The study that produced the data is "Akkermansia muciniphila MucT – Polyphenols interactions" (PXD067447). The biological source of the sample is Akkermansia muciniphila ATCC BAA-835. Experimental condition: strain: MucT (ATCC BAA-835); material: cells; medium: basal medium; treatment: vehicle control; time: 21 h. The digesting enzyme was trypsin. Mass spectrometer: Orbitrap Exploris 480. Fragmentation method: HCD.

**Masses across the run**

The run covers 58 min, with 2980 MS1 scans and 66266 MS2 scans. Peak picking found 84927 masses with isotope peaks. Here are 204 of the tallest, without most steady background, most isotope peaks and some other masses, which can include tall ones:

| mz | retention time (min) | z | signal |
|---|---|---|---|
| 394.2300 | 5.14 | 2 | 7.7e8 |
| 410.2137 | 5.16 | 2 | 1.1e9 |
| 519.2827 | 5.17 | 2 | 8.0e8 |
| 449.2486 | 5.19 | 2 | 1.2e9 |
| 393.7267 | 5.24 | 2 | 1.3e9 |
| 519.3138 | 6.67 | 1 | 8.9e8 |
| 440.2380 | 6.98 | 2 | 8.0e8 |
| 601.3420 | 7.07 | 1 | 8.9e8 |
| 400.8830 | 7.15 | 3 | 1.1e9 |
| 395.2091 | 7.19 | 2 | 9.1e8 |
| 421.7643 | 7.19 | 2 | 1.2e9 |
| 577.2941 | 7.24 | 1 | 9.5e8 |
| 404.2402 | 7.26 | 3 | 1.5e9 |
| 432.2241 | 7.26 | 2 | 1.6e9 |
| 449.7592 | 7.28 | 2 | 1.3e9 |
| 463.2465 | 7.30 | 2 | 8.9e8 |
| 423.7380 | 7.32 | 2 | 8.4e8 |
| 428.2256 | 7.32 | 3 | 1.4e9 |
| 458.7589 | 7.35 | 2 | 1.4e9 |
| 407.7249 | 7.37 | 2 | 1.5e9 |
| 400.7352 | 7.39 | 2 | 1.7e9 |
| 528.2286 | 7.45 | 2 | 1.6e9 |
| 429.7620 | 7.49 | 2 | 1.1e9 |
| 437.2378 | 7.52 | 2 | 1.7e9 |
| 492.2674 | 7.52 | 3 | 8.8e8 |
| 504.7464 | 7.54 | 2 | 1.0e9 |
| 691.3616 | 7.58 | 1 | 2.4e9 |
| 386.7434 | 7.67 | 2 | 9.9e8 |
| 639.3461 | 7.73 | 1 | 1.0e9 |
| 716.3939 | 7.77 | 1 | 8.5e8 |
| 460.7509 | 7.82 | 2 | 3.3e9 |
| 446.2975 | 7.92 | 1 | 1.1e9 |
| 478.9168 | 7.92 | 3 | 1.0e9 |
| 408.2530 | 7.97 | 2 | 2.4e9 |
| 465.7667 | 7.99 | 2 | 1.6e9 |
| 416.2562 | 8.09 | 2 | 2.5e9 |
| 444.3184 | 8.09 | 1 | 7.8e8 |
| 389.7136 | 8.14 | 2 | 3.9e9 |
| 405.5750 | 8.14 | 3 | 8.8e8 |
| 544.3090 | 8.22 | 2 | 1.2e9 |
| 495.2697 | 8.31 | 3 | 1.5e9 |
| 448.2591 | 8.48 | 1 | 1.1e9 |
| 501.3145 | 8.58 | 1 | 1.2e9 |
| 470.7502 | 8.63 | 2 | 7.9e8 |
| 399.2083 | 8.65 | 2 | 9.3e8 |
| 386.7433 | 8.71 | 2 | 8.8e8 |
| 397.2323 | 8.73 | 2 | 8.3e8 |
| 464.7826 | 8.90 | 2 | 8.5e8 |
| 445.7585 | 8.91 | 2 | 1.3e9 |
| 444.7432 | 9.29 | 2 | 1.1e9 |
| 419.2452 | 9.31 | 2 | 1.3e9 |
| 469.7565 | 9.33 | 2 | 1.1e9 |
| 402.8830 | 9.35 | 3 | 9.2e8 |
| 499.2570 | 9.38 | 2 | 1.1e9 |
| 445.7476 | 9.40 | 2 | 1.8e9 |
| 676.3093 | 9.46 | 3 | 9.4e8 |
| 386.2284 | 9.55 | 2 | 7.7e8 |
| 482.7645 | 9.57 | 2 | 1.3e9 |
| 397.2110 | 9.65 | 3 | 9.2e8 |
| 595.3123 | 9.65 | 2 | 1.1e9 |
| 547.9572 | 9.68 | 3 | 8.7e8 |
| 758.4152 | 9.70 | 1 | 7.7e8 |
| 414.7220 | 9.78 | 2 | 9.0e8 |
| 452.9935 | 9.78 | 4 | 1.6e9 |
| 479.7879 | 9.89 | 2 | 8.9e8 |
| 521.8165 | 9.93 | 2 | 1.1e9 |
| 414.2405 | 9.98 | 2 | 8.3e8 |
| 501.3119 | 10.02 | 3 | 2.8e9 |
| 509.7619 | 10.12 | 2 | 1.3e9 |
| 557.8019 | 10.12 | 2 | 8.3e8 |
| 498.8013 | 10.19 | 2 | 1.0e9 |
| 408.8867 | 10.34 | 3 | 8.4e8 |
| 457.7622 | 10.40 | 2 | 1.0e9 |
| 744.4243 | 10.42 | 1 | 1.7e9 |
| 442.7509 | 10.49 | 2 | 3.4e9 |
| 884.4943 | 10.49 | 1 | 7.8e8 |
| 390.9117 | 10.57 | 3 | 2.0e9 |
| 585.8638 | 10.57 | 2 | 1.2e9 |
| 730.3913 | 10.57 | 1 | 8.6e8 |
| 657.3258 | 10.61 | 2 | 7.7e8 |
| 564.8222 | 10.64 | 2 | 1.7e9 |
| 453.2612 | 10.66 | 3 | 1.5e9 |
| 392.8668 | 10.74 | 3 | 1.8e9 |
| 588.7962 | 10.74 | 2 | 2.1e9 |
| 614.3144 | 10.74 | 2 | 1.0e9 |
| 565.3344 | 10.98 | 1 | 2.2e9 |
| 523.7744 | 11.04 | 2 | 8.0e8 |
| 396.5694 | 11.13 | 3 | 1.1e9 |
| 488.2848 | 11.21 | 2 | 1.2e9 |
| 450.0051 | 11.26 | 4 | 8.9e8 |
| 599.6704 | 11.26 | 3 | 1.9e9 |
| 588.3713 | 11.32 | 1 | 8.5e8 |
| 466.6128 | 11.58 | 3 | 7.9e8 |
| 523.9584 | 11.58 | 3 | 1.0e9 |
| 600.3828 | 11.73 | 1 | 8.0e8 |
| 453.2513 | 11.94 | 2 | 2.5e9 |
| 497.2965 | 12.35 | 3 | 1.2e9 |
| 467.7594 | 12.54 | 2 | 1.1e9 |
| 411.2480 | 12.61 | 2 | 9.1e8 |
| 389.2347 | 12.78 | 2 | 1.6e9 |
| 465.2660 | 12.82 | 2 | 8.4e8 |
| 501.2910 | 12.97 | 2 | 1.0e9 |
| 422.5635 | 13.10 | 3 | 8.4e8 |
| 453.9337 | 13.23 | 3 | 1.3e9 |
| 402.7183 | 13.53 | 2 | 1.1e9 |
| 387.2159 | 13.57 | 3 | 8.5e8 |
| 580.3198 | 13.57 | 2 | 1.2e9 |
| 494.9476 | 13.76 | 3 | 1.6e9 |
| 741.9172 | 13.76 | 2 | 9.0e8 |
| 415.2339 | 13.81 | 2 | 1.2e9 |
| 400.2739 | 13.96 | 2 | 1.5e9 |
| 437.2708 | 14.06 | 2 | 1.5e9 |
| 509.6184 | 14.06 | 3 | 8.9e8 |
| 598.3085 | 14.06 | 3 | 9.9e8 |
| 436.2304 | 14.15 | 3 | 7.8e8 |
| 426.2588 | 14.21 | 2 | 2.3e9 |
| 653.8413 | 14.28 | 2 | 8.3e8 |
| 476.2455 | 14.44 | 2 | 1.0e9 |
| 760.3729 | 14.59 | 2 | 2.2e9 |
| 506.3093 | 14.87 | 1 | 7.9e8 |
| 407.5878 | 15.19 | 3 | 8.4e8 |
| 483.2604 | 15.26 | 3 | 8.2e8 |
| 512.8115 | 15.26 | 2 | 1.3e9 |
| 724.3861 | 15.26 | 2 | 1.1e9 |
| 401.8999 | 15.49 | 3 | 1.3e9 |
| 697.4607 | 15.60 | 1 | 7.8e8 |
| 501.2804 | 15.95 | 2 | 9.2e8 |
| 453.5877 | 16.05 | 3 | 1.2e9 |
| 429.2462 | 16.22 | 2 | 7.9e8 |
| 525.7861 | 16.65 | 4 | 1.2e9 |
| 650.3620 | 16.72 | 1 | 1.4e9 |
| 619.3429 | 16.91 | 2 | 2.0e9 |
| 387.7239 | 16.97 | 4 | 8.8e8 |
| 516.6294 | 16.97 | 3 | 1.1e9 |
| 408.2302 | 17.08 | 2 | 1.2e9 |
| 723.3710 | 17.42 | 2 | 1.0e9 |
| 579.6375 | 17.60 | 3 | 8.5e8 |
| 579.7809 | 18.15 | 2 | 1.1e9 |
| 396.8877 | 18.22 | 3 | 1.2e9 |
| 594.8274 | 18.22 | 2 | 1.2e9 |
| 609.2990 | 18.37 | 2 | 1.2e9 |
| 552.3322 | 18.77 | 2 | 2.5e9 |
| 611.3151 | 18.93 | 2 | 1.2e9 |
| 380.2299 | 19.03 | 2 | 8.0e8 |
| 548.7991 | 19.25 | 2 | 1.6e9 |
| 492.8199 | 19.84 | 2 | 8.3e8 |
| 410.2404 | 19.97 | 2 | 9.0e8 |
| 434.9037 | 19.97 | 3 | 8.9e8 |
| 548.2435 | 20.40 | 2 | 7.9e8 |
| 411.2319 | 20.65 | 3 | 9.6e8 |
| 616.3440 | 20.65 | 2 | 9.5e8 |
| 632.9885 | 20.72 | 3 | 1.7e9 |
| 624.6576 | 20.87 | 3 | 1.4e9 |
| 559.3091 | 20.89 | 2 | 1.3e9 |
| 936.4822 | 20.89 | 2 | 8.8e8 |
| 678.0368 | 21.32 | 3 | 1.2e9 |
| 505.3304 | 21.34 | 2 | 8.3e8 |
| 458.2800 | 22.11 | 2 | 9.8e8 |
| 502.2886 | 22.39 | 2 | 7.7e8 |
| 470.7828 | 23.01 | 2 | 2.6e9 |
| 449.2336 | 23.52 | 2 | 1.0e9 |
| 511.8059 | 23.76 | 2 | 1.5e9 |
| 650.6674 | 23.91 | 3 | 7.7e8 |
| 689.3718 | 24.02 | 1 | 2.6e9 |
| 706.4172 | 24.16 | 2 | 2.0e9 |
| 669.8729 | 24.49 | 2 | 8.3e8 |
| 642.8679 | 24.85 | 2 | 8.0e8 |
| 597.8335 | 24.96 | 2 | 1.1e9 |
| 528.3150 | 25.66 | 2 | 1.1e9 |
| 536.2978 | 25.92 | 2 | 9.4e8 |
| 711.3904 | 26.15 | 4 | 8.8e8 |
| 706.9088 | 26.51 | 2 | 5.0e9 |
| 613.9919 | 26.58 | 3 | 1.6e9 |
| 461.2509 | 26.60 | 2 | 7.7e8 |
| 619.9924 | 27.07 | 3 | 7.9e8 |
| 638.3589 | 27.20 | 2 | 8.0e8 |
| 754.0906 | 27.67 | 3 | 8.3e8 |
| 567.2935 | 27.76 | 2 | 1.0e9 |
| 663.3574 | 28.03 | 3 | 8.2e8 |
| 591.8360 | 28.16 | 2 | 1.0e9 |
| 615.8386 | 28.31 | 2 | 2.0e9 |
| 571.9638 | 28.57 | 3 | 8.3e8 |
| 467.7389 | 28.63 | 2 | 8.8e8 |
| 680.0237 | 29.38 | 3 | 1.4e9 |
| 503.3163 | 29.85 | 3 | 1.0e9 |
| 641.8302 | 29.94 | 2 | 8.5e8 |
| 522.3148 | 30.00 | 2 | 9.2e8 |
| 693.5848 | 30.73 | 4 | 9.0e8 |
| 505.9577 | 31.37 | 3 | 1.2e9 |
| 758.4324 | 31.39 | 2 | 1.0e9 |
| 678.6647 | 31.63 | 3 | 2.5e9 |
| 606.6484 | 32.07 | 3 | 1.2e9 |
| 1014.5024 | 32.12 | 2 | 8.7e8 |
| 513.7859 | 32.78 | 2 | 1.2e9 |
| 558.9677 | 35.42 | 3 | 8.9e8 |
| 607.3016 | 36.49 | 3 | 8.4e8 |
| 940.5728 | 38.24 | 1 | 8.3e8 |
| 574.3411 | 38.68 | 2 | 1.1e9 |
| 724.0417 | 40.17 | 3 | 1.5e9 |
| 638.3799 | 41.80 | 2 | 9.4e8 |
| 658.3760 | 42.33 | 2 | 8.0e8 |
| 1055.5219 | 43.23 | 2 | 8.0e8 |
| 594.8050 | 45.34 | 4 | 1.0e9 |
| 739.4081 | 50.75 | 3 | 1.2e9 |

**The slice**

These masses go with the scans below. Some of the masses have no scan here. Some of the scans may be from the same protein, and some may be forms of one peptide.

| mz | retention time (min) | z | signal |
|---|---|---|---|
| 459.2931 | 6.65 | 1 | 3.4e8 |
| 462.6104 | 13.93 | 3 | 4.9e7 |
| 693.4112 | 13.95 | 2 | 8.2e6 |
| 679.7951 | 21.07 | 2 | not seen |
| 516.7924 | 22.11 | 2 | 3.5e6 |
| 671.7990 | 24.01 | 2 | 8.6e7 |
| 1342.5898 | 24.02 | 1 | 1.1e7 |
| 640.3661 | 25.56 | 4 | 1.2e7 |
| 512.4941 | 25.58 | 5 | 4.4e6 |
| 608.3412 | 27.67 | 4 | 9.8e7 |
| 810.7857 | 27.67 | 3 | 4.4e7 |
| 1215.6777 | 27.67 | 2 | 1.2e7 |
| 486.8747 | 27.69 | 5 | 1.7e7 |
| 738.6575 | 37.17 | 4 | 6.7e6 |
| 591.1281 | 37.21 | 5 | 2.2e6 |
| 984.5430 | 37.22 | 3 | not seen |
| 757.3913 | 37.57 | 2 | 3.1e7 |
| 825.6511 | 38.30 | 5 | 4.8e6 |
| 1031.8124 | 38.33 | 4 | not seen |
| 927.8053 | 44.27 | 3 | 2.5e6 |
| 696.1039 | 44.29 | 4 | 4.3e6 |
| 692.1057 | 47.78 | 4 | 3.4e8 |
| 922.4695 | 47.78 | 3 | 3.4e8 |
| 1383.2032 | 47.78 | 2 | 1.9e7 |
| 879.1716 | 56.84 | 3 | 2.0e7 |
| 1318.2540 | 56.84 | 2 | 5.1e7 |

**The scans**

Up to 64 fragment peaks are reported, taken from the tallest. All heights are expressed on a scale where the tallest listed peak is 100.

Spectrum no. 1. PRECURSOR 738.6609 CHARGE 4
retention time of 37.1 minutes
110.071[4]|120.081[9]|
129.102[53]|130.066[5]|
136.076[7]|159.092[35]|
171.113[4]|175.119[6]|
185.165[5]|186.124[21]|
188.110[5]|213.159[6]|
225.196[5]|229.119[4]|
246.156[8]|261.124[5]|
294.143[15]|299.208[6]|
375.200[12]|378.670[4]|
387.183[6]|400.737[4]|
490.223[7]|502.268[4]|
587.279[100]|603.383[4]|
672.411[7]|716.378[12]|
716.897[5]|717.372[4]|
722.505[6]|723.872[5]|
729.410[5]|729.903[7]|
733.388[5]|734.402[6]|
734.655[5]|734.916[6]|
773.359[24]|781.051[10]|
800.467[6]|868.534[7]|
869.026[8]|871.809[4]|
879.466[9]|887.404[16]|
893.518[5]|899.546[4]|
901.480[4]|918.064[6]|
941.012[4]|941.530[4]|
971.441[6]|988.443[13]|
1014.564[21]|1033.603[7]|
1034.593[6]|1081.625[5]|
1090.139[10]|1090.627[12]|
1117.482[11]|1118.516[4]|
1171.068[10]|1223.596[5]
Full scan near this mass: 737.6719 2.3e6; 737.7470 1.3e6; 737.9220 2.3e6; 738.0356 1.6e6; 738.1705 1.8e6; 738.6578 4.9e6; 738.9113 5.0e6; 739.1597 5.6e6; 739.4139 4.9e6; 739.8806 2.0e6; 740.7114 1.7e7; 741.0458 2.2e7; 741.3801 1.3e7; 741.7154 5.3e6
Hits:
1. IGKPYIQVDPKKIVGVVETNWPDEAR (prob. 90%)
Protein: Succinate CoA transferase (Amuc_0206, B2UMA1)
Peaks accounted for: 175.119 (y_1), 246.156 (y_2), 375.200 (y_3), 490.223 (y_4), 587.279 (y_5), 294.143 (y_5++), 773.359 (y_6), 387.183 (y_6++), 887.404 (y_7), 988.443 (y_8), 1117.482 (y_9), 171.113 (b_2), 299.208 (b_3), 672.411 (b_6), 800.467 (b_7), 400.737 (b_7++), 1014.564 (b_9), 868.534 (b_16++), 918.064 (b_17++), 1090.139 (b_20++), 378.670 (y_6-NH3++), 1081.625 (b_20-NH3++), 734.402 (precursor-NH3++++), 185.165 (IV-CO internal), 186.124 (GK internal), 213.159 (IV internal), 229.119 (VE internal), 261.124 (PY internal), 502.268 (PYIQ internal), 136.076 (immonium Y), 159.092 (immonium W), 734.655 (precursor-NH3++++ M+1)

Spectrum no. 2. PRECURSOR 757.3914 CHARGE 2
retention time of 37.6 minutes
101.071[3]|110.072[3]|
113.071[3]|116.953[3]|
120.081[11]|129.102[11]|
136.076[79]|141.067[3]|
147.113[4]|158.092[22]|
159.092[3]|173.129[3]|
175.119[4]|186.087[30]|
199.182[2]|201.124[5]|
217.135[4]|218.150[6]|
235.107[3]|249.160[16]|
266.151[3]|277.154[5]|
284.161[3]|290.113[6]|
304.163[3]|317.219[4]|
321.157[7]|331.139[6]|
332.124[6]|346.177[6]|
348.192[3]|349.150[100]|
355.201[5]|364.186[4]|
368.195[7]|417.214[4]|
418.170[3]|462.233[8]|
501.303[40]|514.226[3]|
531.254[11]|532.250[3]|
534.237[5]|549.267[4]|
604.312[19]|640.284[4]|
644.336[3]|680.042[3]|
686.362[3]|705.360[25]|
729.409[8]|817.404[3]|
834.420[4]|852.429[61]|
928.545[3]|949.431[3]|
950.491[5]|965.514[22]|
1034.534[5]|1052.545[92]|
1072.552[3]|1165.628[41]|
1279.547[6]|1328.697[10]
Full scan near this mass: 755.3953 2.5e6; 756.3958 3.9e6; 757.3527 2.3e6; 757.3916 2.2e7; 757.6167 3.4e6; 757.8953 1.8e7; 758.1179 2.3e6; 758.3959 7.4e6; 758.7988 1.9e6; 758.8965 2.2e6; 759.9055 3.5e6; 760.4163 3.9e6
Hits:
1. NAYISIFTCPSVAK (prob. 99%)
Protein: Succinate CoA transferase (Amuc_0206, B2UMA1)
Peaks accounted for: 147.113 (y_1), 218.150 (y_2), 317.219 (y_3), 501.303 (y_5), 604.312 (y_6), 705.360 (y_7), 852.429 (y_8), 965.514 (y_9), 1052.545 (y_10), 1165.628 (y_11), 1328.697 (y_12), 186.087 (b_2), 349.150 (b_3), 462.233 (b_4), 549.267 (b_5), 129.102 (y_1-H2O), 201.124 (y_2-NH3), 834.420 (y_8-H2O), 1034.534 (y_10-H2O), 331.139 (b_3-H2O), 332.124 (b_3-NH3), 531.254 (b_5-H2O), 644.336 (b_6-H2O), 158.092 (a_2), 321.157 (a_3), 235.107 (AY internal), 249.160 (YI-CO internal), 266.151 (PSV-H2O internal), 277.154 (YI internal), 284.161 (PSV internal), 346.177 (YIS-H2O internal), 348.192 (AYI internal), 364.186 (YIS internal), 120.081 (immonium F), 136.076 (immonium Y)

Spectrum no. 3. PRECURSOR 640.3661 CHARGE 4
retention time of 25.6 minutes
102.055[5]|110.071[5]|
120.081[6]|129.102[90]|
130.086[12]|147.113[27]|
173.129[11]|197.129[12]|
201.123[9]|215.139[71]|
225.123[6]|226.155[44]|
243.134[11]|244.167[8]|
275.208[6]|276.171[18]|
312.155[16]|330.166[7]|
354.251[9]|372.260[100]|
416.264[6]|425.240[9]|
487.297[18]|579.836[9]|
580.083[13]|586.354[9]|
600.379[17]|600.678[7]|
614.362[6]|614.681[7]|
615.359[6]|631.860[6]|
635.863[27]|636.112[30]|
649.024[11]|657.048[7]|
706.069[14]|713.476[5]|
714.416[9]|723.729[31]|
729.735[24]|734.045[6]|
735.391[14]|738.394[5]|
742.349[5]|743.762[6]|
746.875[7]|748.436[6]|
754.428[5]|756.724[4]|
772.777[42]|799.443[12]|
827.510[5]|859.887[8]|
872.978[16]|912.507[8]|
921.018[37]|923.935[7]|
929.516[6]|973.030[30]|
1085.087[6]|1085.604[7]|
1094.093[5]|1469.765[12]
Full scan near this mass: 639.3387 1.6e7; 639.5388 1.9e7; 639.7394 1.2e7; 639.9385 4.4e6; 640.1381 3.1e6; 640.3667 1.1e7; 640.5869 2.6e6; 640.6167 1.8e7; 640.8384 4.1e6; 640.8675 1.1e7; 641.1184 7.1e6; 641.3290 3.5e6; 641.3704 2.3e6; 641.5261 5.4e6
Hits:
1. EISIFKPSDRIGKPYIQVDPKK (prob. 99%)
Protein: Succinate CoA transferase (Amuc_0206, B2UMA1)
Peaks accounted for: 147.113 (y_1), 275.208 (y_2), 372.260 (y_3), 586.354 (y_5), 714.416 (y_6), 921.018 (y_16++), 657.048 (y_17+++), 706.069 (y_18+++), 743.762 (y_19+++), 772.777 (y_20+++), 579.836 (y_20++++), 243.134 (b_2), 330.166 (b_3), 1094.093 (b_19++), 729.735 (b_19+++), 129.102 (y_1-H2O), 130.086 (y_1-NH3), 354.251 (y_3-H2O), 912.507 (y_16-NH3++), 225.123 (b_2-H2O), 312.155 (b_3-H2O), 425.240 (b_4-H2O), 1085.087 (b_19-H2O++), 102.055 (a_1), 215.139 (a_2), 635.863 (precursor-H2O++++), 636.112 (precursor-NH3++++), 173.129 (IS-CO internal), 201.123 (IS internal), 226.155 (KP internal), 276.171 (FK internal), 120.081 (immonium F), 580.083 (y_20++++ M+1)

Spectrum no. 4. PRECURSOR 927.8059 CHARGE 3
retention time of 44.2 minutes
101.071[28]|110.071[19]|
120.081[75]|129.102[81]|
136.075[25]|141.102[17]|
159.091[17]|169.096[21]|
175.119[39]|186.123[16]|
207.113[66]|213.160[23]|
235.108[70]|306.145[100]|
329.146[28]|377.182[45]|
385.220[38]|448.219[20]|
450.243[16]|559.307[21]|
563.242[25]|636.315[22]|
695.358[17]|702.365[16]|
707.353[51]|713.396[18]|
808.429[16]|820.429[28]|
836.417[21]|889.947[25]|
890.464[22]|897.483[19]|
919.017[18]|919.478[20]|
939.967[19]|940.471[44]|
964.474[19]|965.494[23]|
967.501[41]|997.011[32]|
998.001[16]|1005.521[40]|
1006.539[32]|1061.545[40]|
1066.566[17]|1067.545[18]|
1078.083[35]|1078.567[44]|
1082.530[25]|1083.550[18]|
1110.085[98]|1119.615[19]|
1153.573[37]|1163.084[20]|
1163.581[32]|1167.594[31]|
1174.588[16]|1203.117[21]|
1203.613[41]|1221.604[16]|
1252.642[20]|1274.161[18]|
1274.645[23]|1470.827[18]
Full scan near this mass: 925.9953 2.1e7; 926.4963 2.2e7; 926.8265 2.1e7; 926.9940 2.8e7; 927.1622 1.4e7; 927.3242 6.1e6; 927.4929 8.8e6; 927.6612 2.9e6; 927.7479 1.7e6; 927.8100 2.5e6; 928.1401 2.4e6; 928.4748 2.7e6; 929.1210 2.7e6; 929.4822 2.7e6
Hits:
1. SFAAADPLTDKIGQNVADFLAADM[Oxidation]KR (prob. 99%)
Protein: Succinate CoA transferase (Amuc_0206, B2UMA1)
Peaks accounted for: 175.119 (y_1), 450.243 (y_3), 636.315 (y_5), 707.353 (y_6), 820.429 (y_7), 967.501 (y_8), 1082.530 (y_9), 1153.573 (y_10), 1252.642 (y_11), 1061.545 (y_19++), 1110.085 (y_20++), 1167.594 (y_21++), 1203.117 (y_22++), 1274.161 (y_24++), 235.108 (b_2), 306.145 (b_3), 377.182 (b_4), 448.219 (b_5), 563.242 (b_6), 1078.083 (y_20-CH4SO++), 207.113 (a_2), 329.146 (AAAD internal), 101.071 (immonium Q), 120.081 (immonium F), 1203.613 (y_22++ M+1)

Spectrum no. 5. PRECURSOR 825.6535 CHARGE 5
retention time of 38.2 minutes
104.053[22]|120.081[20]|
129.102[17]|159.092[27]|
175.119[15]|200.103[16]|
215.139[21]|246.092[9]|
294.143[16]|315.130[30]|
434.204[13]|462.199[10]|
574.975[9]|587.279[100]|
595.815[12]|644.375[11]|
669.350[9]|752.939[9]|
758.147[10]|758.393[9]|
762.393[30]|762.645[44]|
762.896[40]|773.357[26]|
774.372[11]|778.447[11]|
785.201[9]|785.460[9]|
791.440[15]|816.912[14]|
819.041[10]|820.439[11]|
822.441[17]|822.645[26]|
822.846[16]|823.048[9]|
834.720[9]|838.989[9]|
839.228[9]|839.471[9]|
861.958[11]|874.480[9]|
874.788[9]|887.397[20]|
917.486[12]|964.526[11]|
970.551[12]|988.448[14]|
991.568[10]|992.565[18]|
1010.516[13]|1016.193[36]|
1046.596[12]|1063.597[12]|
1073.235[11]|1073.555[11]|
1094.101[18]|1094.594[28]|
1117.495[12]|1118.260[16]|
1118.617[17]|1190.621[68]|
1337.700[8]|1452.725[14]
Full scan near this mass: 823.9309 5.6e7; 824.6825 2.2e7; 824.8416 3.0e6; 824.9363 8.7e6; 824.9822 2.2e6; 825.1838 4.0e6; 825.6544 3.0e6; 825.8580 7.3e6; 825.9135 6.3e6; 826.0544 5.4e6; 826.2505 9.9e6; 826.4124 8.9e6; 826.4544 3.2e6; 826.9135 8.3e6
Relative to scan 1, this peptide measures about 1172.62 Da heavier. Recurring here: scan 1's y_1, y_5, y_5++, y_6, y_7, y_8 and y_9.
Hits:
1. EISIFKPSDRIGKPYIQVDPKKIVGVVETNWPDEAR (prob. 60%)
Protein: Succinate CoA transferase (Amuc_0206, B2UMA1), if the peptide is right
Peaks accounted for: 175.119 (y_1), 587.279 (y_5), 294.143 (y_5++), 773.357 (y_6), 887.397 (y_7), 988.448 (y_8), 1117.495 (y_9), 1094.101 (b_19++), 215.139 (a_2), 120.081 (immonium F), 159.092 (immonium W), 1094.594 (b_19++ M+1)
Another precursor seems to contribute: AQDFPEWYQQVIK/2 at m/z 826.41, with 200.103 (b_2), 315.130 (b_3), 462.199 (b_4), 778.447 (y_6), 964.526 (y_7), 1190.621 (y_9), 1452.725 (y_11)

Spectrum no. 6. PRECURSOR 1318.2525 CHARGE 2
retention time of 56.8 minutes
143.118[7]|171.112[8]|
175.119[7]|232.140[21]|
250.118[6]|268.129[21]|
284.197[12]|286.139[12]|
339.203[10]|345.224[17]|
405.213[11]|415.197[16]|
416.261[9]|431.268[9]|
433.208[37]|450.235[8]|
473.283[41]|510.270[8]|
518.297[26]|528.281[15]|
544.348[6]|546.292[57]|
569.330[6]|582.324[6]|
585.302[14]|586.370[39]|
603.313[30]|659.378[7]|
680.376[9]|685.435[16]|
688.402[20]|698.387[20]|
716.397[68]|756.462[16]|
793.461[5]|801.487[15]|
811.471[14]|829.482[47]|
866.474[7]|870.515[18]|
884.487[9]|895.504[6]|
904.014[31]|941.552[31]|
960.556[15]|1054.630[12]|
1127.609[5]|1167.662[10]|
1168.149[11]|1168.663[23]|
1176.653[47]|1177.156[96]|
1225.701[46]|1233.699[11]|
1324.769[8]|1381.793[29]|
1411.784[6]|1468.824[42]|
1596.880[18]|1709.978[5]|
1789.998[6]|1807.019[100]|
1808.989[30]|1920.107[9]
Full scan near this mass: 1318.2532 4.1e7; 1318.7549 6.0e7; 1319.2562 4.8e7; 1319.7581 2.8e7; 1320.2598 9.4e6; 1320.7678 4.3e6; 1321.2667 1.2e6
Hits:
1. GIIPSTFLPLQSGVGNIANAVLGALGR (prob. 99%)
Protein: Succinate CoA transferase (Amuc_0206, B2UMA1)
Peaks accounted for: 175.119 (y_1), 232.140 (y_2), 345.224 (y_3), 416.261 (y_4), 473.283 (y_5), 586.370 (y_6), 685.435 (y_7), 870.515 (y_9), 941.552 (y_10), 1054.630 (y_11), 1225.701 (y_13), 1324.769 (y_14), 1381.793 (y_15), 1468.824 (y_16), 1596.880 (y_17), 1709.978 (y_18), 1807.019 (y_19), 904.014 (y_19++), 1920.107 (y_20), 960.556 (y_20++), 1176.653 (y_24++), 171.112 (b_2), 284.197 (b_3), 569.330 (b_6), 716.397 (b_7), 829.482 (b_8), 1789.998 (y_19-NH3), 895.504 (y_19-NH3++), 1168.149 (y_24-NH3++), 698.387 (b_7-H2O), 811.471 (b_8-H2O), 143.118 (a_2), 688.402 (a_7), 801.487 (a_8), 268.129 (PST-H2O internal), 286.139 (PST internal), 339.203 (PLQ internal), 433.208 (PSTF internal), 546.292 (PSTFL internal), 582.324 (PLQSGV internal), 1177.156 (y_24++ M+1)

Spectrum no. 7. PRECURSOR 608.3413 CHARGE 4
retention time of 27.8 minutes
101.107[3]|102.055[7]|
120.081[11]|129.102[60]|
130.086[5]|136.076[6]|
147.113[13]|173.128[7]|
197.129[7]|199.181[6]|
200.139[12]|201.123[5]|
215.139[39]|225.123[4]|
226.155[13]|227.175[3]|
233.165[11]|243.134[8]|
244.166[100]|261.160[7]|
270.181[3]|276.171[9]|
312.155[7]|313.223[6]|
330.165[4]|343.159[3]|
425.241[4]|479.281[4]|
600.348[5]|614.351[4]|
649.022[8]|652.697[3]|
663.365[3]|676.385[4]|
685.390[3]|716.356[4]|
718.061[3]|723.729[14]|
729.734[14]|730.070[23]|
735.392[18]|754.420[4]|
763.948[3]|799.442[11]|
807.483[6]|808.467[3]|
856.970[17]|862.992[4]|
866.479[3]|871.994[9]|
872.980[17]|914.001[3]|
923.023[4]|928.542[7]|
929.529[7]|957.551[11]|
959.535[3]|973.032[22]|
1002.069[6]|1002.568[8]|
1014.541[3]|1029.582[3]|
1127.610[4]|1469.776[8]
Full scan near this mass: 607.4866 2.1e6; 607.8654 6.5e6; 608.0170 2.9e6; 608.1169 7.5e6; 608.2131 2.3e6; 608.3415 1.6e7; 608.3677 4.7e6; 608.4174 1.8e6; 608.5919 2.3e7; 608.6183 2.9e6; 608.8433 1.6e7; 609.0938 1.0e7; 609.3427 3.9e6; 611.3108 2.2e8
Against scan 3, the neutral mass is about 128.10 Da lighter. Recurring here: that scan's b_2, b_3, b_19+++ and y_1. Shifted by that mass, divided by the ion's charge: scan 3's y_3 to 244.166 (y_2 here), y_16++ to 856.970 (y_15++ here), y_17+++ to 614.351 (y_16+++ here), y_18+++ to 663.365 (y_17+++ here), y_20+++ to 730.070 (y_19+++ here).
Hits:
1. EISIFKPSDRIGKPYIQVDPK (prob. 99%)
Protein: Succinate CoA transferase (Amuc_0206, B2UMA1)
Peaks accounted for: 147.113 (y_1), 244.166 (y_2), 959.535 (y_8), 856.970 (y_15++), 614.351 (y_16+++), 663.365 (y_17+++), 730.070 (y_19+++), 243.134 (b_2), 330.165 (b_3), 866.479 (b_15++), 923.023 (b_16++), 729.734 (b_19+++), 129.102 (y_1-H2O), 130.086 (y_1-NH3), 226.155 (y_2-H2O), 1127.610 (y_10-NH3), 799.442 (y_14-H2O++), 225.123 (b_2-H2O), 312.155 (b_3-H2O), 425.241 (b_4-H2O), 914.001 (b_16-H2O++), 102.055 (a_1), 215.139 (a_2), 173.128 (IS-CO internal), 201.123 (IS internal), 233.165 (IF-CO internal), 261.160 (IF internal), 276.171 (FK internal), 343.159 (QVD internal), 716.356 (PYIQVD internal), 101.107 (immonium K), 120.081 (immonium F), 136.076 (immonium Y)

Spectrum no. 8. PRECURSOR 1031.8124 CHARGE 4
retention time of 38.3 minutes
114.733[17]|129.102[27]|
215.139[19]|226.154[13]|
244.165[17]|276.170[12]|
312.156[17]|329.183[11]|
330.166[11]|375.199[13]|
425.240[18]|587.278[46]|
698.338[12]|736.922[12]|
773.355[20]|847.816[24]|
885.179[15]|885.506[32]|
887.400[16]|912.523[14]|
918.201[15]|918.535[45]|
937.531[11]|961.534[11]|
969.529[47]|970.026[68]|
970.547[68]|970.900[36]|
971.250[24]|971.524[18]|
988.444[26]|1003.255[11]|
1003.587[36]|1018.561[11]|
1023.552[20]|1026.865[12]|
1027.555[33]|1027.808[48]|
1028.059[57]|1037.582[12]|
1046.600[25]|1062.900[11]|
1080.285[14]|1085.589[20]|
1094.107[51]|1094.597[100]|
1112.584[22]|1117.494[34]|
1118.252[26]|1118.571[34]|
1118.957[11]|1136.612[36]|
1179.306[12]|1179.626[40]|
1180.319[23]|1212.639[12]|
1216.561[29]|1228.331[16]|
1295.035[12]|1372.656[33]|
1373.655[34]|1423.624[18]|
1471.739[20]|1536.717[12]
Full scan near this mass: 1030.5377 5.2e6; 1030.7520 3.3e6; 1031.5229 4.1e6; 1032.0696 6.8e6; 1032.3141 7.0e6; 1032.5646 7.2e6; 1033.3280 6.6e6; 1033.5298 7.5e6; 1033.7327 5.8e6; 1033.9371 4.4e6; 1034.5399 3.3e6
Compared with scan 1, the neutral mass is about 1172.61 Da heavier. Shared peaks include that scan's y_3, y_5, y_6, y_7, y_8 and y_9.
Hits:
1. EISIFKPSDRIGKPYIQVDPKKIVGVVETNWPDEAR (prob. 90%)
Protein: Succinate CoA transferase (Amuc_0206, B2UMA1)
Peaks accounted for: 375.199 (y_3), 587.278 (y_5), 773.355 (y_6), 887.400 (y_7), 988.444 (y_8), 1117.494 (y_9), 1216.561 (y_10), 1372.656 (y_12), 1471.739 (y_13), 969.529 (y_17++), 330.166 (b_3), 1094.107 (b_19++), 885.179 (b_23+++), 918.201 (b_24+++), 1003.255 (b_27+++), 312.156 (b_3-H2O), 425.240 (b_4-H2O), 1028.059 (b_18-NH3++), 1085.589 (b_19-NH3++), 215.139 (a_2), 1027.555 (precursor-NH3++++), 885.506 (b_23+++ M+1), 918.535 (b_24+++ M+1), 970.026 (y_17++ M+1), 1003.587 (b_27+++ M+1), 1027.808 (precursor-NH3++++ M+1), 1373.655 (y_12 M+1)

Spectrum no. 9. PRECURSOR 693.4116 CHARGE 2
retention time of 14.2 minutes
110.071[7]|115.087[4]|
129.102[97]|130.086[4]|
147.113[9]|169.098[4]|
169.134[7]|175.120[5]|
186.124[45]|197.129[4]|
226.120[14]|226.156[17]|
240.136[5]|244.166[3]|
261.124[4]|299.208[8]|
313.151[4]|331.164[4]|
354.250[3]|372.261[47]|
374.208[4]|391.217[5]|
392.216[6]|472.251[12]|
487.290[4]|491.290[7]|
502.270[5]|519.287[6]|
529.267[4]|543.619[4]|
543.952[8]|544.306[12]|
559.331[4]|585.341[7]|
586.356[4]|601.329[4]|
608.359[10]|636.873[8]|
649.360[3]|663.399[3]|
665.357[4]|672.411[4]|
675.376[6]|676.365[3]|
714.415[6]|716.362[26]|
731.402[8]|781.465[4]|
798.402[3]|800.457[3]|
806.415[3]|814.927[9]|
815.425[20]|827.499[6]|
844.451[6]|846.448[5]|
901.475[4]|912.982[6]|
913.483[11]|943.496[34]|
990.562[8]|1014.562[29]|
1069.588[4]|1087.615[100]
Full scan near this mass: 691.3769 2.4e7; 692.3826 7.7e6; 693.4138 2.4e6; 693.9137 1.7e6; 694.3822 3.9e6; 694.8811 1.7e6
Against scan 3, this peptide measures about 1172.63 Da lighter. The peaks in common include scan 3's y_1, y_3, y_5 and y_6.
Hits:
1. IGKPYIQVDPKK (prob. 99%)
Protein: Succinate CoA transferase (Amuc_0206, B2UMA1)
Peaks accounted for: 147.113 (y_1), 372.261 (y_3), 487.290 (y_4), 586.356 (y_5), 714.415 (y_6), 827.499 (y_7), 990.562 (y_8), 1087.615 (y_9), 544.306 (y_9++), 608.359 (y_10++), 636.873 (y_11++), 299.208 (b_3), 672.411 (b_6), 1014.562 (b_9), 129.102 (y_1-H2O), 130.086 (y_1-NH3), 354.250 (y_3-H2O), 374.208 (PYI internal), 716.362 (PYIQVD internal)

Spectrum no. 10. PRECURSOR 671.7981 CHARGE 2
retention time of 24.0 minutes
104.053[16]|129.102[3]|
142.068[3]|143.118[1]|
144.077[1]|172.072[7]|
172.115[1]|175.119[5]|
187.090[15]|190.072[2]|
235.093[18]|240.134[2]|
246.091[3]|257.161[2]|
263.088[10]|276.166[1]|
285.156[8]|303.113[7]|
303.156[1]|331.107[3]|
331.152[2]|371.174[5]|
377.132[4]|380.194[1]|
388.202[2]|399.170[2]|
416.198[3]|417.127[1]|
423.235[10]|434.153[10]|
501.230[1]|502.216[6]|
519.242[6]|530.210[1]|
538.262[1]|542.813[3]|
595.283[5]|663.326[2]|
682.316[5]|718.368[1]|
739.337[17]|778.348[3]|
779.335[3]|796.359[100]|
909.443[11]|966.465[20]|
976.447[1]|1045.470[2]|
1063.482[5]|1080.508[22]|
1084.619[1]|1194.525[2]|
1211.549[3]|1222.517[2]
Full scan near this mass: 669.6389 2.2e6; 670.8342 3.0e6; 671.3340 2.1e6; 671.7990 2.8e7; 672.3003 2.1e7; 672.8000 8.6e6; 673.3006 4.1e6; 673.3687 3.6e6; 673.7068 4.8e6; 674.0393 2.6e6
Hits:
1. MMNGIGGSGDFTR (prob. 99%)
Protein: Succinate CoA transferase (Amuc_0206, B2UMA1)
Peaks accounted for: 175.119 (y_1), 276.166 (y_2), 423.235 (y_3), 538.262 (y_4), 595.283 (y_5), 682.316 (y_6), 739.337 (y_7), 796.359 (y_8), 909.443 (y_9), 966.465 (y_10), 1080.508 (y_11), 1211.549 (y_12), 263.088 (b_2), 377.132 (b_3), 434.153 (b_4), 778.348 (y_8-H2O), 779.335 (y_8-NH3), 1063.482 (y_11-NH3), 1194.525 (y_12-NH3), 417.127 (b_4-NH3), 530.210 (b_5-NH3), 235.093 (a_2), 144.077 (NG-CO internal), 172.072 (NG internal), 246.091 (MN internal), 285.156 (NGI internal), 303.113 (MNG internal), 416.198 (MNGI internal), 104.053 (immonium M)

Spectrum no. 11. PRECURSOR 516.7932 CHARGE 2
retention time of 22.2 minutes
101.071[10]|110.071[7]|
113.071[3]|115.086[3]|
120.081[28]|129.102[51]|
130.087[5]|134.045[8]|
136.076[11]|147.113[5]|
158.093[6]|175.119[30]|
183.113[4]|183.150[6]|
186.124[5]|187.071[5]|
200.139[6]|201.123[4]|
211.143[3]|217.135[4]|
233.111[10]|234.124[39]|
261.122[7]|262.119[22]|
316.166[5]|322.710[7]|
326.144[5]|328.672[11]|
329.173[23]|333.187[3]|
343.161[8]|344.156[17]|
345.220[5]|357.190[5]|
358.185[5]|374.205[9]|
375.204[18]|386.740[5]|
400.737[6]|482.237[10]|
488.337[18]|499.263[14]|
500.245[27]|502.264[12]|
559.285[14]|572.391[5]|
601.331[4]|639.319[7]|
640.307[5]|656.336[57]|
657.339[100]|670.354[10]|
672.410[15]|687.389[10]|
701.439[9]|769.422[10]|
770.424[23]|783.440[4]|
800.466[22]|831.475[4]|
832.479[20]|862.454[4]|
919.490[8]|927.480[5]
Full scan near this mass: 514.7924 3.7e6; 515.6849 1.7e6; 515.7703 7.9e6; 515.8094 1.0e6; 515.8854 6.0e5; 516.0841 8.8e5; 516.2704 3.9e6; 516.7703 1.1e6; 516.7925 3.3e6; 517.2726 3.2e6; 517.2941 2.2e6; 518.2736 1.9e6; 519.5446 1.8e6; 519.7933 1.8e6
Against scan 1, the neutral mass is about 1919.04 Da lighter. Recurring here: scan 1's b_6, b_7 and b_7++.
Hits:
1. IGKPYIQVD (prob. 80%)
Protein: Succinate CoA transferase (Amuc_0206, B2UMA1), if the peptide is right
Peaks accounted for: 134.045 (y_1), 233.111 (y_2), 919.490 (y_8), 672.410 (b_6), 800.466 (b_7), 400.737 (b_7++), 343.161 (y_3-H2O), 783.440 (b_7-NH3), 101.071 (immonium Q), 136.076 (immonium Y)

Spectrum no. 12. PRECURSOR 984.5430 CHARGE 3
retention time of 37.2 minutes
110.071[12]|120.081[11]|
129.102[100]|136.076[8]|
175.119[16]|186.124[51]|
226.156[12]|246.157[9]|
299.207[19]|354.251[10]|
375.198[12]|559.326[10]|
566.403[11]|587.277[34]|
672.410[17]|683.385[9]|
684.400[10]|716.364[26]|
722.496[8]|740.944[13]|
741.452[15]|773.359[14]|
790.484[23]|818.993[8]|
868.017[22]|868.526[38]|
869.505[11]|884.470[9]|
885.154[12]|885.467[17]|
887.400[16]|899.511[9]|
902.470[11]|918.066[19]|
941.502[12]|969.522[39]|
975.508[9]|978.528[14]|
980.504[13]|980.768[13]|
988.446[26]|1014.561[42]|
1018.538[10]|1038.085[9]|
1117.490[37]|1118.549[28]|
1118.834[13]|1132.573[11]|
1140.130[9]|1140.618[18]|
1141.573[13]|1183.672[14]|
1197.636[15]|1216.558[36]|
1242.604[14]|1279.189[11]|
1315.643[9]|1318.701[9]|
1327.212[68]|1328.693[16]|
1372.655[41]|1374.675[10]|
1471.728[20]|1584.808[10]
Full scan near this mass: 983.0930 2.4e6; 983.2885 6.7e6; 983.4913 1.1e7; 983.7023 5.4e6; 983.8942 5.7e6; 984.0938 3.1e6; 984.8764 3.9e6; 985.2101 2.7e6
Same neutral mass as scan 1, at another charge and at about the same time. Recurring here: that scan's y_1, y_2, y_3, y_5, y_6, y_7, y_8 and y_9.
Hits:
1. IGKPYIQVDPKKIVGVVETNWPDEAR (prob. 99%)
Protein: Succinate CoA transferase (Amuc_0206, B2UMA1)
Peaks accounted for: 175.119 (y_1), 246.157 (y_2), 375.198 (y_3), 587.277 (y_5), 773.359 (y_6), 887.400 (y_7), 988.446 (y_8), 1117.490 (y_9), 1216.558 (y_10), 1315.643 (y_11), 1372.655 (y_12), 1471.728 (y_13), 1584.808 (y_14), 969.522 (y_17++), 1140.618 (y_20++), 1327.212 (y_23++), 299.207 (b_3), 559.326 (b_5), 672.410 (b_6), 1014.561 (b_9), 684.400 (b_12++), 740.944 (b_13++), 790.484 (b_14++), 818.993 (b_15++), 868.526 (b_16++), 918.066 (b_17++), 1018.538 (y_18-NH3++), 1318.701 (y_23-NH3++), 978.528 (precursor-H2O+++), 186.124 (GK internal), 226.156 (KP internal), 354.251 (PKK internal), 566.403 (PKKIV internal), 716.364 (PYIQVD internal), 136.076 (immonium Y), 741.452 (b_13++ M+1)

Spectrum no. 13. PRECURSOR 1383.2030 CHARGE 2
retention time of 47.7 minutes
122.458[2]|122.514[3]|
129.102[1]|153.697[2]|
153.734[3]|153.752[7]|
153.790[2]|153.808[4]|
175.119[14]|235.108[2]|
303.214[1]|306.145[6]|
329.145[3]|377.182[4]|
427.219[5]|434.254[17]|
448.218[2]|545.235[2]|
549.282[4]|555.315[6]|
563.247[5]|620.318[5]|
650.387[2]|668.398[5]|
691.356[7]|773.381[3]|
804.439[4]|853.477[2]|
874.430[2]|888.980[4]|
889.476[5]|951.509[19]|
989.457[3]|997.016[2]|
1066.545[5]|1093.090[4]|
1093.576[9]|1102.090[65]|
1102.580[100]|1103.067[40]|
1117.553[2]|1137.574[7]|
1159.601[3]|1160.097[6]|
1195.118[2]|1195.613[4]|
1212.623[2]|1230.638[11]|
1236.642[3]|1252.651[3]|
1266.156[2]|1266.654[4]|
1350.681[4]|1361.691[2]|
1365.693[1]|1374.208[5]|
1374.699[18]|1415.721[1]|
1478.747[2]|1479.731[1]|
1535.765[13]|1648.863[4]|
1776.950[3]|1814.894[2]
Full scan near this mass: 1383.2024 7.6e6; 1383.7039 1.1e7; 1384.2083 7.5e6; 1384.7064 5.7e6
Against scan 4, the neutral mass is about 16.00 Da lighter. Recurring here: scan 4's b_2, b_3, b_4, b_5, b_6 and y_1. Shifted by that mass: scan 4's y_5 to 620.318, y_6 to 691.356, y_7 to 804.439, y_8 to 951.509, y_9 to 1066.545.
Hits:
1. SFAAADPLTDKIGQNVADFLAADMKR (prob. 99%)
Protein: Succinate CoA transferase (Amuc_0206, B2UMA1)
Peaks accounted for: 175.119 (y_1), 303.214 (y_2), 434.254 (y_3), 549.282 (y_4), 620.318 (y_5), 691.356 (y_6), 804.439 (y_7), 951.509 (y_8), 1066.545 (y_9), 1137.574 (y_10), 1236.642 (y_11), 1350.681 (y_12), 1478.747 (y_13), 1535.765 (y_14), 1648.863 (y_15), 1776.950 (y_16), 888.980 (y_16++), 997.016 (y_18++), 1102.090 (y_20++), 1159.601 (y_21++), 1195.118 (y_22++), 1266.156 (y_24++), 235.108 (b_2), 306.145 (b_3), 377.182 (b_4), 448.218 (b_5), 563.247 (b_6), 773.381 (b_8), 874.430 (b_9), 989.457 (b_10), 1117.553 (b_11), 1230.638 (b_12), 1415.721 (b_14), 1814.894 (b_18), 1093.576 (y_20-NH3++), 545.235 (b_6-H2O), 1212.623 (b_12-H2O), 1374.208 (precursor-H2O++), 1374.699 (precursor-NH3++), 329.145 (AAAD internal), 427.219 (DPLT internal), 555.315 (PLTDK internal), 668.398 (PLTDKI internal), 889.476 (y_16++ M+1), 1160.097 (y_21++ M+1), 1195.613 (y_22++ M+1), 1266.654 (y_24++ M+1)

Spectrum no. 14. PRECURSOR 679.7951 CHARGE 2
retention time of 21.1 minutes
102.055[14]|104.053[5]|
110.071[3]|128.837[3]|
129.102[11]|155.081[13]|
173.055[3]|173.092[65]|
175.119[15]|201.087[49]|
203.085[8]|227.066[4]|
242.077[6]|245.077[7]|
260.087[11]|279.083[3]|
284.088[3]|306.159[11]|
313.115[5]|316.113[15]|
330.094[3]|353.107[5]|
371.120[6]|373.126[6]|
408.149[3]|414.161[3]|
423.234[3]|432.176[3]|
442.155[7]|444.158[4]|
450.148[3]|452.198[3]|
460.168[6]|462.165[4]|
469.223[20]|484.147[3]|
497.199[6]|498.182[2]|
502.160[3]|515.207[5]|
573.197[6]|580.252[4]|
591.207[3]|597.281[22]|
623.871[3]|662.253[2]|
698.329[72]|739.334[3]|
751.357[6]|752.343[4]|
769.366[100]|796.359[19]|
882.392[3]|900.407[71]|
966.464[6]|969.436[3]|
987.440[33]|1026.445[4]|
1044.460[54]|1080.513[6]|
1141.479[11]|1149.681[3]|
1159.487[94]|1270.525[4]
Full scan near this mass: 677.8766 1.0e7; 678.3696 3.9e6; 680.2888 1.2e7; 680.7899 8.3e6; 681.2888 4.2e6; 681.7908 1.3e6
Compared with scan 10, this peptide measures about 15.99 Da heavier. Recurring here: that scan's y_1, y_3, y_7, y_8, y_10 and y_11. Shifted by that mass: scan 10's b_2 to 279.083, b_4 to 450.148.
Hits:
1. M[Oxidation]MNGIGGSGDFTR (prob. 50%)
2. MM[Oxidation]NGIGGSGDFTR (prob. 35%)
Too few site-determining ions to place the modification firmly.
Protein: Succinate CoA transferase (Amuc_0206, B2UMA1)
Peaks accounted for (top candidate): 175.119 (y_1), 423.234 (y_3), 739.334 (y_7), 796.359 (y_8), 966.464 (y_10), 1080.513 (y_11), 279.083 (b_2), 450.148 (b_4), 104.053 (immonium M)

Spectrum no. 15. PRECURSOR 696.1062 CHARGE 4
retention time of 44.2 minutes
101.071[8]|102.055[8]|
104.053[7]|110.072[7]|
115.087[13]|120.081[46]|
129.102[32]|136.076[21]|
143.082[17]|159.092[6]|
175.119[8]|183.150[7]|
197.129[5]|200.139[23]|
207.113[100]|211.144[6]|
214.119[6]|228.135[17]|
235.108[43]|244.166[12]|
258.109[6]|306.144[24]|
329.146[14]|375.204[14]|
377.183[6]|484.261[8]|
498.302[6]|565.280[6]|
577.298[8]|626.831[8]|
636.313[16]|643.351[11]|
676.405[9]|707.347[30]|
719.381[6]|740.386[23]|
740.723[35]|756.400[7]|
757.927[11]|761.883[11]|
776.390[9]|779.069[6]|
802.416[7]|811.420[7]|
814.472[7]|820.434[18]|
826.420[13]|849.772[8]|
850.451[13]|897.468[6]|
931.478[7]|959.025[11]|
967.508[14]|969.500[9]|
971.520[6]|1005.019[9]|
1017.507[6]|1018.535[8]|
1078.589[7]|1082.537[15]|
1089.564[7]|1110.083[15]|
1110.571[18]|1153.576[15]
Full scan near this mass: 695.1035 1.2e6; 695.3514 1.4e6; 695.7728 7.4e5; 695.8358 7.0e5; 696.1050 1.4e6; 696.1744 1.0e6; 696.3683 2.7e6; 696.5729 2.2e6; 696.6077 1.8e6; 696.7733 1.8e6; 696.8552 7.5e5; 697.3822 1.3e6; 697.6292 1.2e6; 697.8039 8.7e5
Same neutral mass as scan 4, at another charge and at about the same time. Recurring here: that scan's y_1, y_5, y_6, y_7, y_8, y_9, y_10 and y_20++.
Hits:
1. SFAAADPLTDKIGQNVADFLAADM[Oxidation]KR (prob. 99%)
Protein: Succinate CoA transferase (Amuc_0206, B2UMA1)
Peaks accounted for: 175.119 (y_1), 565.280 (y_4), 636.313 (y_5), 707.347 (y_6), 820.434 (y_7), 967.508 (y_8), 484.261 (y_8++), 1082.537 (y_9), 1153.576 (y_10), 577.298 (y_10++), 626.831 (y_11++), 776.390 (y_14++), 1005.019 (y_18++), 1110.083 (y_20++), 740.386 (y_20+++), 802.416 (y_22+++), 849.772 (y_24+++), 235.108 (b_2), 306.144 (b_3), 377.183 (b_4), 850.451 (b_17++), 1018.535 (y_9-CH4SO), 207.113 (a_2), 115.087 (AA-CO internal), 143.082 (AA internal), 183.150 (PL-CO internal), 211.144 (PL internal), 214.119 (NV internal), 258.109 (AAD internal), 329.146 (AAAD internal), 101.071 (immonium Q), 104.053 (immonium M), 120.081 (immonium F), 740.723 (y_20+++ M+1)

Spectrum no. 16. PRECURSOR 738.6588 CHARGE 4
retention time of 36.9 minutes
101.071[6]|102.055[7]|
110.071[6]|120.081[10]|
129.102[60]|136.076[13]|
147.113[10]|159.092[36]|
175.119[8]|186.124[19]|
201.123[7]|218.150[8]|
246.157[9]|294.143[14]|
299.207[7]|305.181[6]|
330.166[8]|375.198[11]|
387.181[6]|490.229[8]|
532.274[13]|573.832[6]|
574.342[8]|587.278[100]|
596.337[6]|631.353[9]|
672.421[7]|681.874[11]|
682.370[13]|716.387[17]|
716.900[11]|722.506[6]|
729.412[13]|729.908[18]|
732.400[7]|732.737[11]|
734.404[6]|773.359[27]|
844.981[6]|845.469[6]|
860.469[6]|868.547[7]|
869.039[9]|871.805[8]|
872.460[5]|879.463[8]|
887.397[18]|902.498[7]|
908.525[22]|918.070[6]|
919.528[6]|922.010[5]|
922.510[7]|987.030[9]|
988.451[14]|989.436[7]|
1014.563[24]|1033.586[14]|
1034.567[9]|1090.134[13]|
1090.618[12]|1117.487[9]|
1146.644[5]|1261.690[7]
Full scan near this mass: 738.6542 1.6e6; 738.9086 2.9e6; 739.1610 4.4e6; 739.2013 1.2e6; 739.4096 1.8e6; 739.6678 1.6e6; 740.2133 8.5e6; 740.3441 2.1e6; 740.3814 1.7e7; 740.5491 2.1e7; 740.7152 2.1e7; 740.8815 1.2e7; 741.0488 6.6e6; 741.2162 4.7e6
The same neutral mass as scan 12, at another charge and at about the same time. The peaks in common include that scan's y_1, y_2, y_3, y_5, y_6, y_7, y_8 and y_9.
Hits:
1. IGKPYIQVDPKKIVGVVETNWPDEAR (prob. 90%)
Protein: Succinate CoA transferase (Amuc_0206, B2UMA1)
Peaks accounted for: 175.119 (y_1), 246.157 (y_2), 375.198 (y_3), 490.229 (y_4), 587.278 (y_5), 294.143 (y_5++), 773.359 (y_6), 387.181 (y_6++), 887.397 (y_7), 988.451 (y_8), 1117.487 (y_9), 299.207 (b_3), 672.421 (b_6), 1014.563 (b_9), 918.070 (b_17++), 1090.134 (b_20++), 734.404 (precursor-NH3++++), 186.124 (GK internal), 330.166 (VET internal), 101.071 (immonium Q), 102.055 (immonium E), 136.076 (immonium Y), 159.092 (immonium W)

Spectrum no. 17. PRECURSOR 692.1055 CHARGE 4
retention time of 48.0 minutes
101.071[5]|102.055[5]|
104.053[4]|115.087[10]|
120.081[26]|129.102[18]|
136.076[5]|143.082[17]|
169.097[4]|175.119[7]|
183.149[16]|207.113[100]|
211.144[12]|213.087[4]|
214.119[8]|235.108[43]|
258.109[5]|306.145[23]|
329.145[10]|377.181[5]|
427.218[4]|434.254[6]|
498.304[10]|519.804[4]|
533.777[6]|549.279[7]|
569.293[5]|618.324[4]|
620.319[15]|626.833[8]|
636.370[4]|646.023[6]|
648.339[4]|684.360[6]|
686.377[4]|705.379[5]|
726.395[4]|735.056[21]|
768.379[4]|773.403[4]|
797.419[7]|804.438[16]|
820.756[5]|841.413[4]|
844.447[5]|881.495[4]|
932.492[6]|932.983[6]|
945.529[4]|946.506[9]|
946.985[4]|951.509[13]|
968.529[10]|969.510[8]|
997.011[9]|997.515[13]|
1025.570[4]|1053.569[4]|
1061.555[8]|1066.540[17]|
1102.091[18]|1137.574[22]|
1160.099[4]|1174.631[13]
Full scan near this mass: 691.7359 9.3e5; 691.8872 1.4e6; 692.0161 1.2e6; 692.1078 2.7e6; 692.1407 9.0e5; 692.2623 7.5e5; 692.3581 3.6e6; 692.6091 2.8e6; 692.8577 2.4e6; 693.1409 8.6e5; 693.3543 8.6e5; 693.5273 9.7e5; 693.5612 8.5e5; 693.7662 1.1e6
The same neutral mass as scan 13, in a different charge state and at about the same time. Shared peaks include scan 13's y_4, y_5, y_7, y_8, y_9, y_10, y_18++ and y_20++.
Hits:
1. SFAAADPLTDKIGQNVADFLAADMKR (prob. 99%)
Protein: Succinate CoA transferase (Amuc_0206, B2UMA1)
Peaks accounted for: 175.119 (y_1), 434.254 (y_3), 549.279 (y_4), 620.319 (y_5), 804.438 (y_7), 951.509 (y_8), 1066.540 (y_9), 533.777 (y_9++), 1137.574 (y_10), 569.293 (y_10++), 768.379 (y_14++), 946.506 (y_17++), 997.011 (y_18++), 1053.569 (y_19++), 1102.091 (y_20++), 735.056 (y_20+++), 773.403 (y_21+++), 820.756 (y_23+++), 844.447 (y_24+++), 235.108 (b_2), 306.145 (b_3), 377.181 (b_4), 207.113 (a_2), 115.087 (AA-CO internal), 143.082 (AA internal), 183.149 (PL-CO internal), 211.144 (PL internal), 213.087 (DP internal), 214.119 (NV internal), 258.109 (AAD internal), 329.145 (AAAD internal), 427.218 (DPLT internal), 101.071 (immonium Q), 104.053 (immonium M), 120.081 (immonium F), 997.515 (y_18++ M+1)

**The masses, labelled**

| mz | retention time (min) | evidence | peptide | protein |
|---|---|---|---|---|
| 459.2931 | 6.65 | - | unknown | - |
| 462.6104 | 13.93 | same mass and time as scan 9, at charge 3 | IGKPYIQVDPKK | Succinate CoA transferase (B2UMA1) |
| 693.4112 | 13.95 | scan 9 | IGKPYIQVDPKK | Succinate CoA transferase (B2UMA1) |
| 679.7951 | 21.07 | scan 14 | M[Oxidation]MNGIGGSGDFTR (site uncertain) | Succinate CoA transferase (B2UMA1) |
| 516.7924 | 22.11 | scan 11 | IGKPYIQVD (uncertain) | Succinate CoA transferase (B2UMA1), if the peptide is right |
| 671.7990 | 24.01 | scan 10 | MMNGIGGSGDFTR | Succinate CoA transferase (B2UMA1) |
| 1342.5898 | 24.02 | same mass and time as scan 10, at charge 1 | MMNGIGGSGDFTR | Succinate CoA transferase (B2UMA1) |
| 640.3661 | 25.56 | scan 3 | EISIFKPSDRIGKPYIQVDPKK | Succinate CoA transferase (B2UMA1) |
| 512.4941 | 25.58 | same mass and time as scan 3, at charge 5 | EISIFKPSDRIGKPYIQVDPKK | Succinate CoA transferase (B2UMA1) |
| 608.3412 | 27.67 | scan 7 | EISIFKPSDRIGKPYIQVDPK | Succinate CoA transferase (B2UMA1) |
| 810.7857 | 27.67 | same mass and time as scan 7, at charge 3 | EISIFKPSDRIGKPYIQVDPK | Succinate CoA transferase (B2UMA1) |
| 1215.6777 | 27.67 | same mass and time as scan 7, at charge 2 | EISIFKPSDRIGKPYIQVDPK | Succinate CoA transferase (B2UMA1) |
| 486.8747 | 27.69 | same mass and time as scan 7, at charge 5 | EISIFKPSDRIGKPYIQVDPK | Succinate CoA transferase (B2UMA1) |
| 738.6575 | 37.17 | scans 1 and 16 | IGKPYIQVDPKKIVGVVETNWPDEAR | Succinate CoA transferase (B2UMA1) |
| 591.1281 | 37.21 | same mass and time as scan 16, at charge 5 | IGKPYIQVDPKKIVGVVETNWPDEAR | Succinate CoA transferase (B2UMA1) |
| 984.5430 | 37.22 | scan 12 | IGKPYIQVDPKKIVGVVETNWPDEAR | Succinate CoA transferase (B2UMA1) |
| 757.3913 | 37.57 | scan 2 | NAYISIFTCPSVAK | Succinate CoA transferase (B2UMA1) |
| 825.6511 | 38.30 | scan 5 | EISIFKPSDRIGKPYIQVDPKKIVGVVETNWPDEAR (uncertain) | Succinate CoA transferase (B2UMA1), if the peptide is right |
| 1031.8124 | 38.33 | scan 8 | EISIFKPSDRIGKPYIQVDPKKIVGVVETNWPDEAR | Succinate CoA transferase (B2UMA1) |
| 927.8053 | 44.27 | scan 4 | SFAAADPLTDKIGQNVADFLAADM[Oxidation]KR | Succinate CoA transferase (B2UMA1) |
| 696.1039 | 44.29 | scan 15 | SFAAADPLTDKIGQNVADFLAADM[Oxidation]KR | Succinate CoA transferase (B2UMA1) |
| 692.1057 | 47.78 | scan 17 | SFAAADPLTDKIGQNVADFLAADMKR | Succinate CoA transferase (B2UMA1) |
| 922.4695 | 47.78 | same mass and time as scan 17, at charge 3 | SFAAADPLTDKIGQNVADFLAADMKR | Succinate CoA transferase (B2UMA1) |
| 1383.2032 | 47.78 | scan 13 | SFAAADPLTDKIGQNVADFLAADMKR | Succinate CoA transferase (B2UMA1) |
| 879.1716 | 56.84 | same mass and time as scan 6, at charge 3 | GIIPSTFLPLQSGVGNIANAVLGALGR | Succinate CoA transferase (B2UMA1) |
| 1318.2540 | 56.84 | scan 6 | GIIPSTFLPLQSGVGNIANAVLGALGR | Succinate CoA transferase (B2UMA1) |

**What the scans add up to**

- Scans 1, 2, 3, 4, 6, 7, 8, 9, 10, 12, 13, 14, 15, 16 and 17: 9 peptides of Succinate CoA transferase (Amuc_0206, B2UMA1). These scans cover residues 184-272 and 372-398 of its 498 residues. Scans 5 and 11 may belong here too.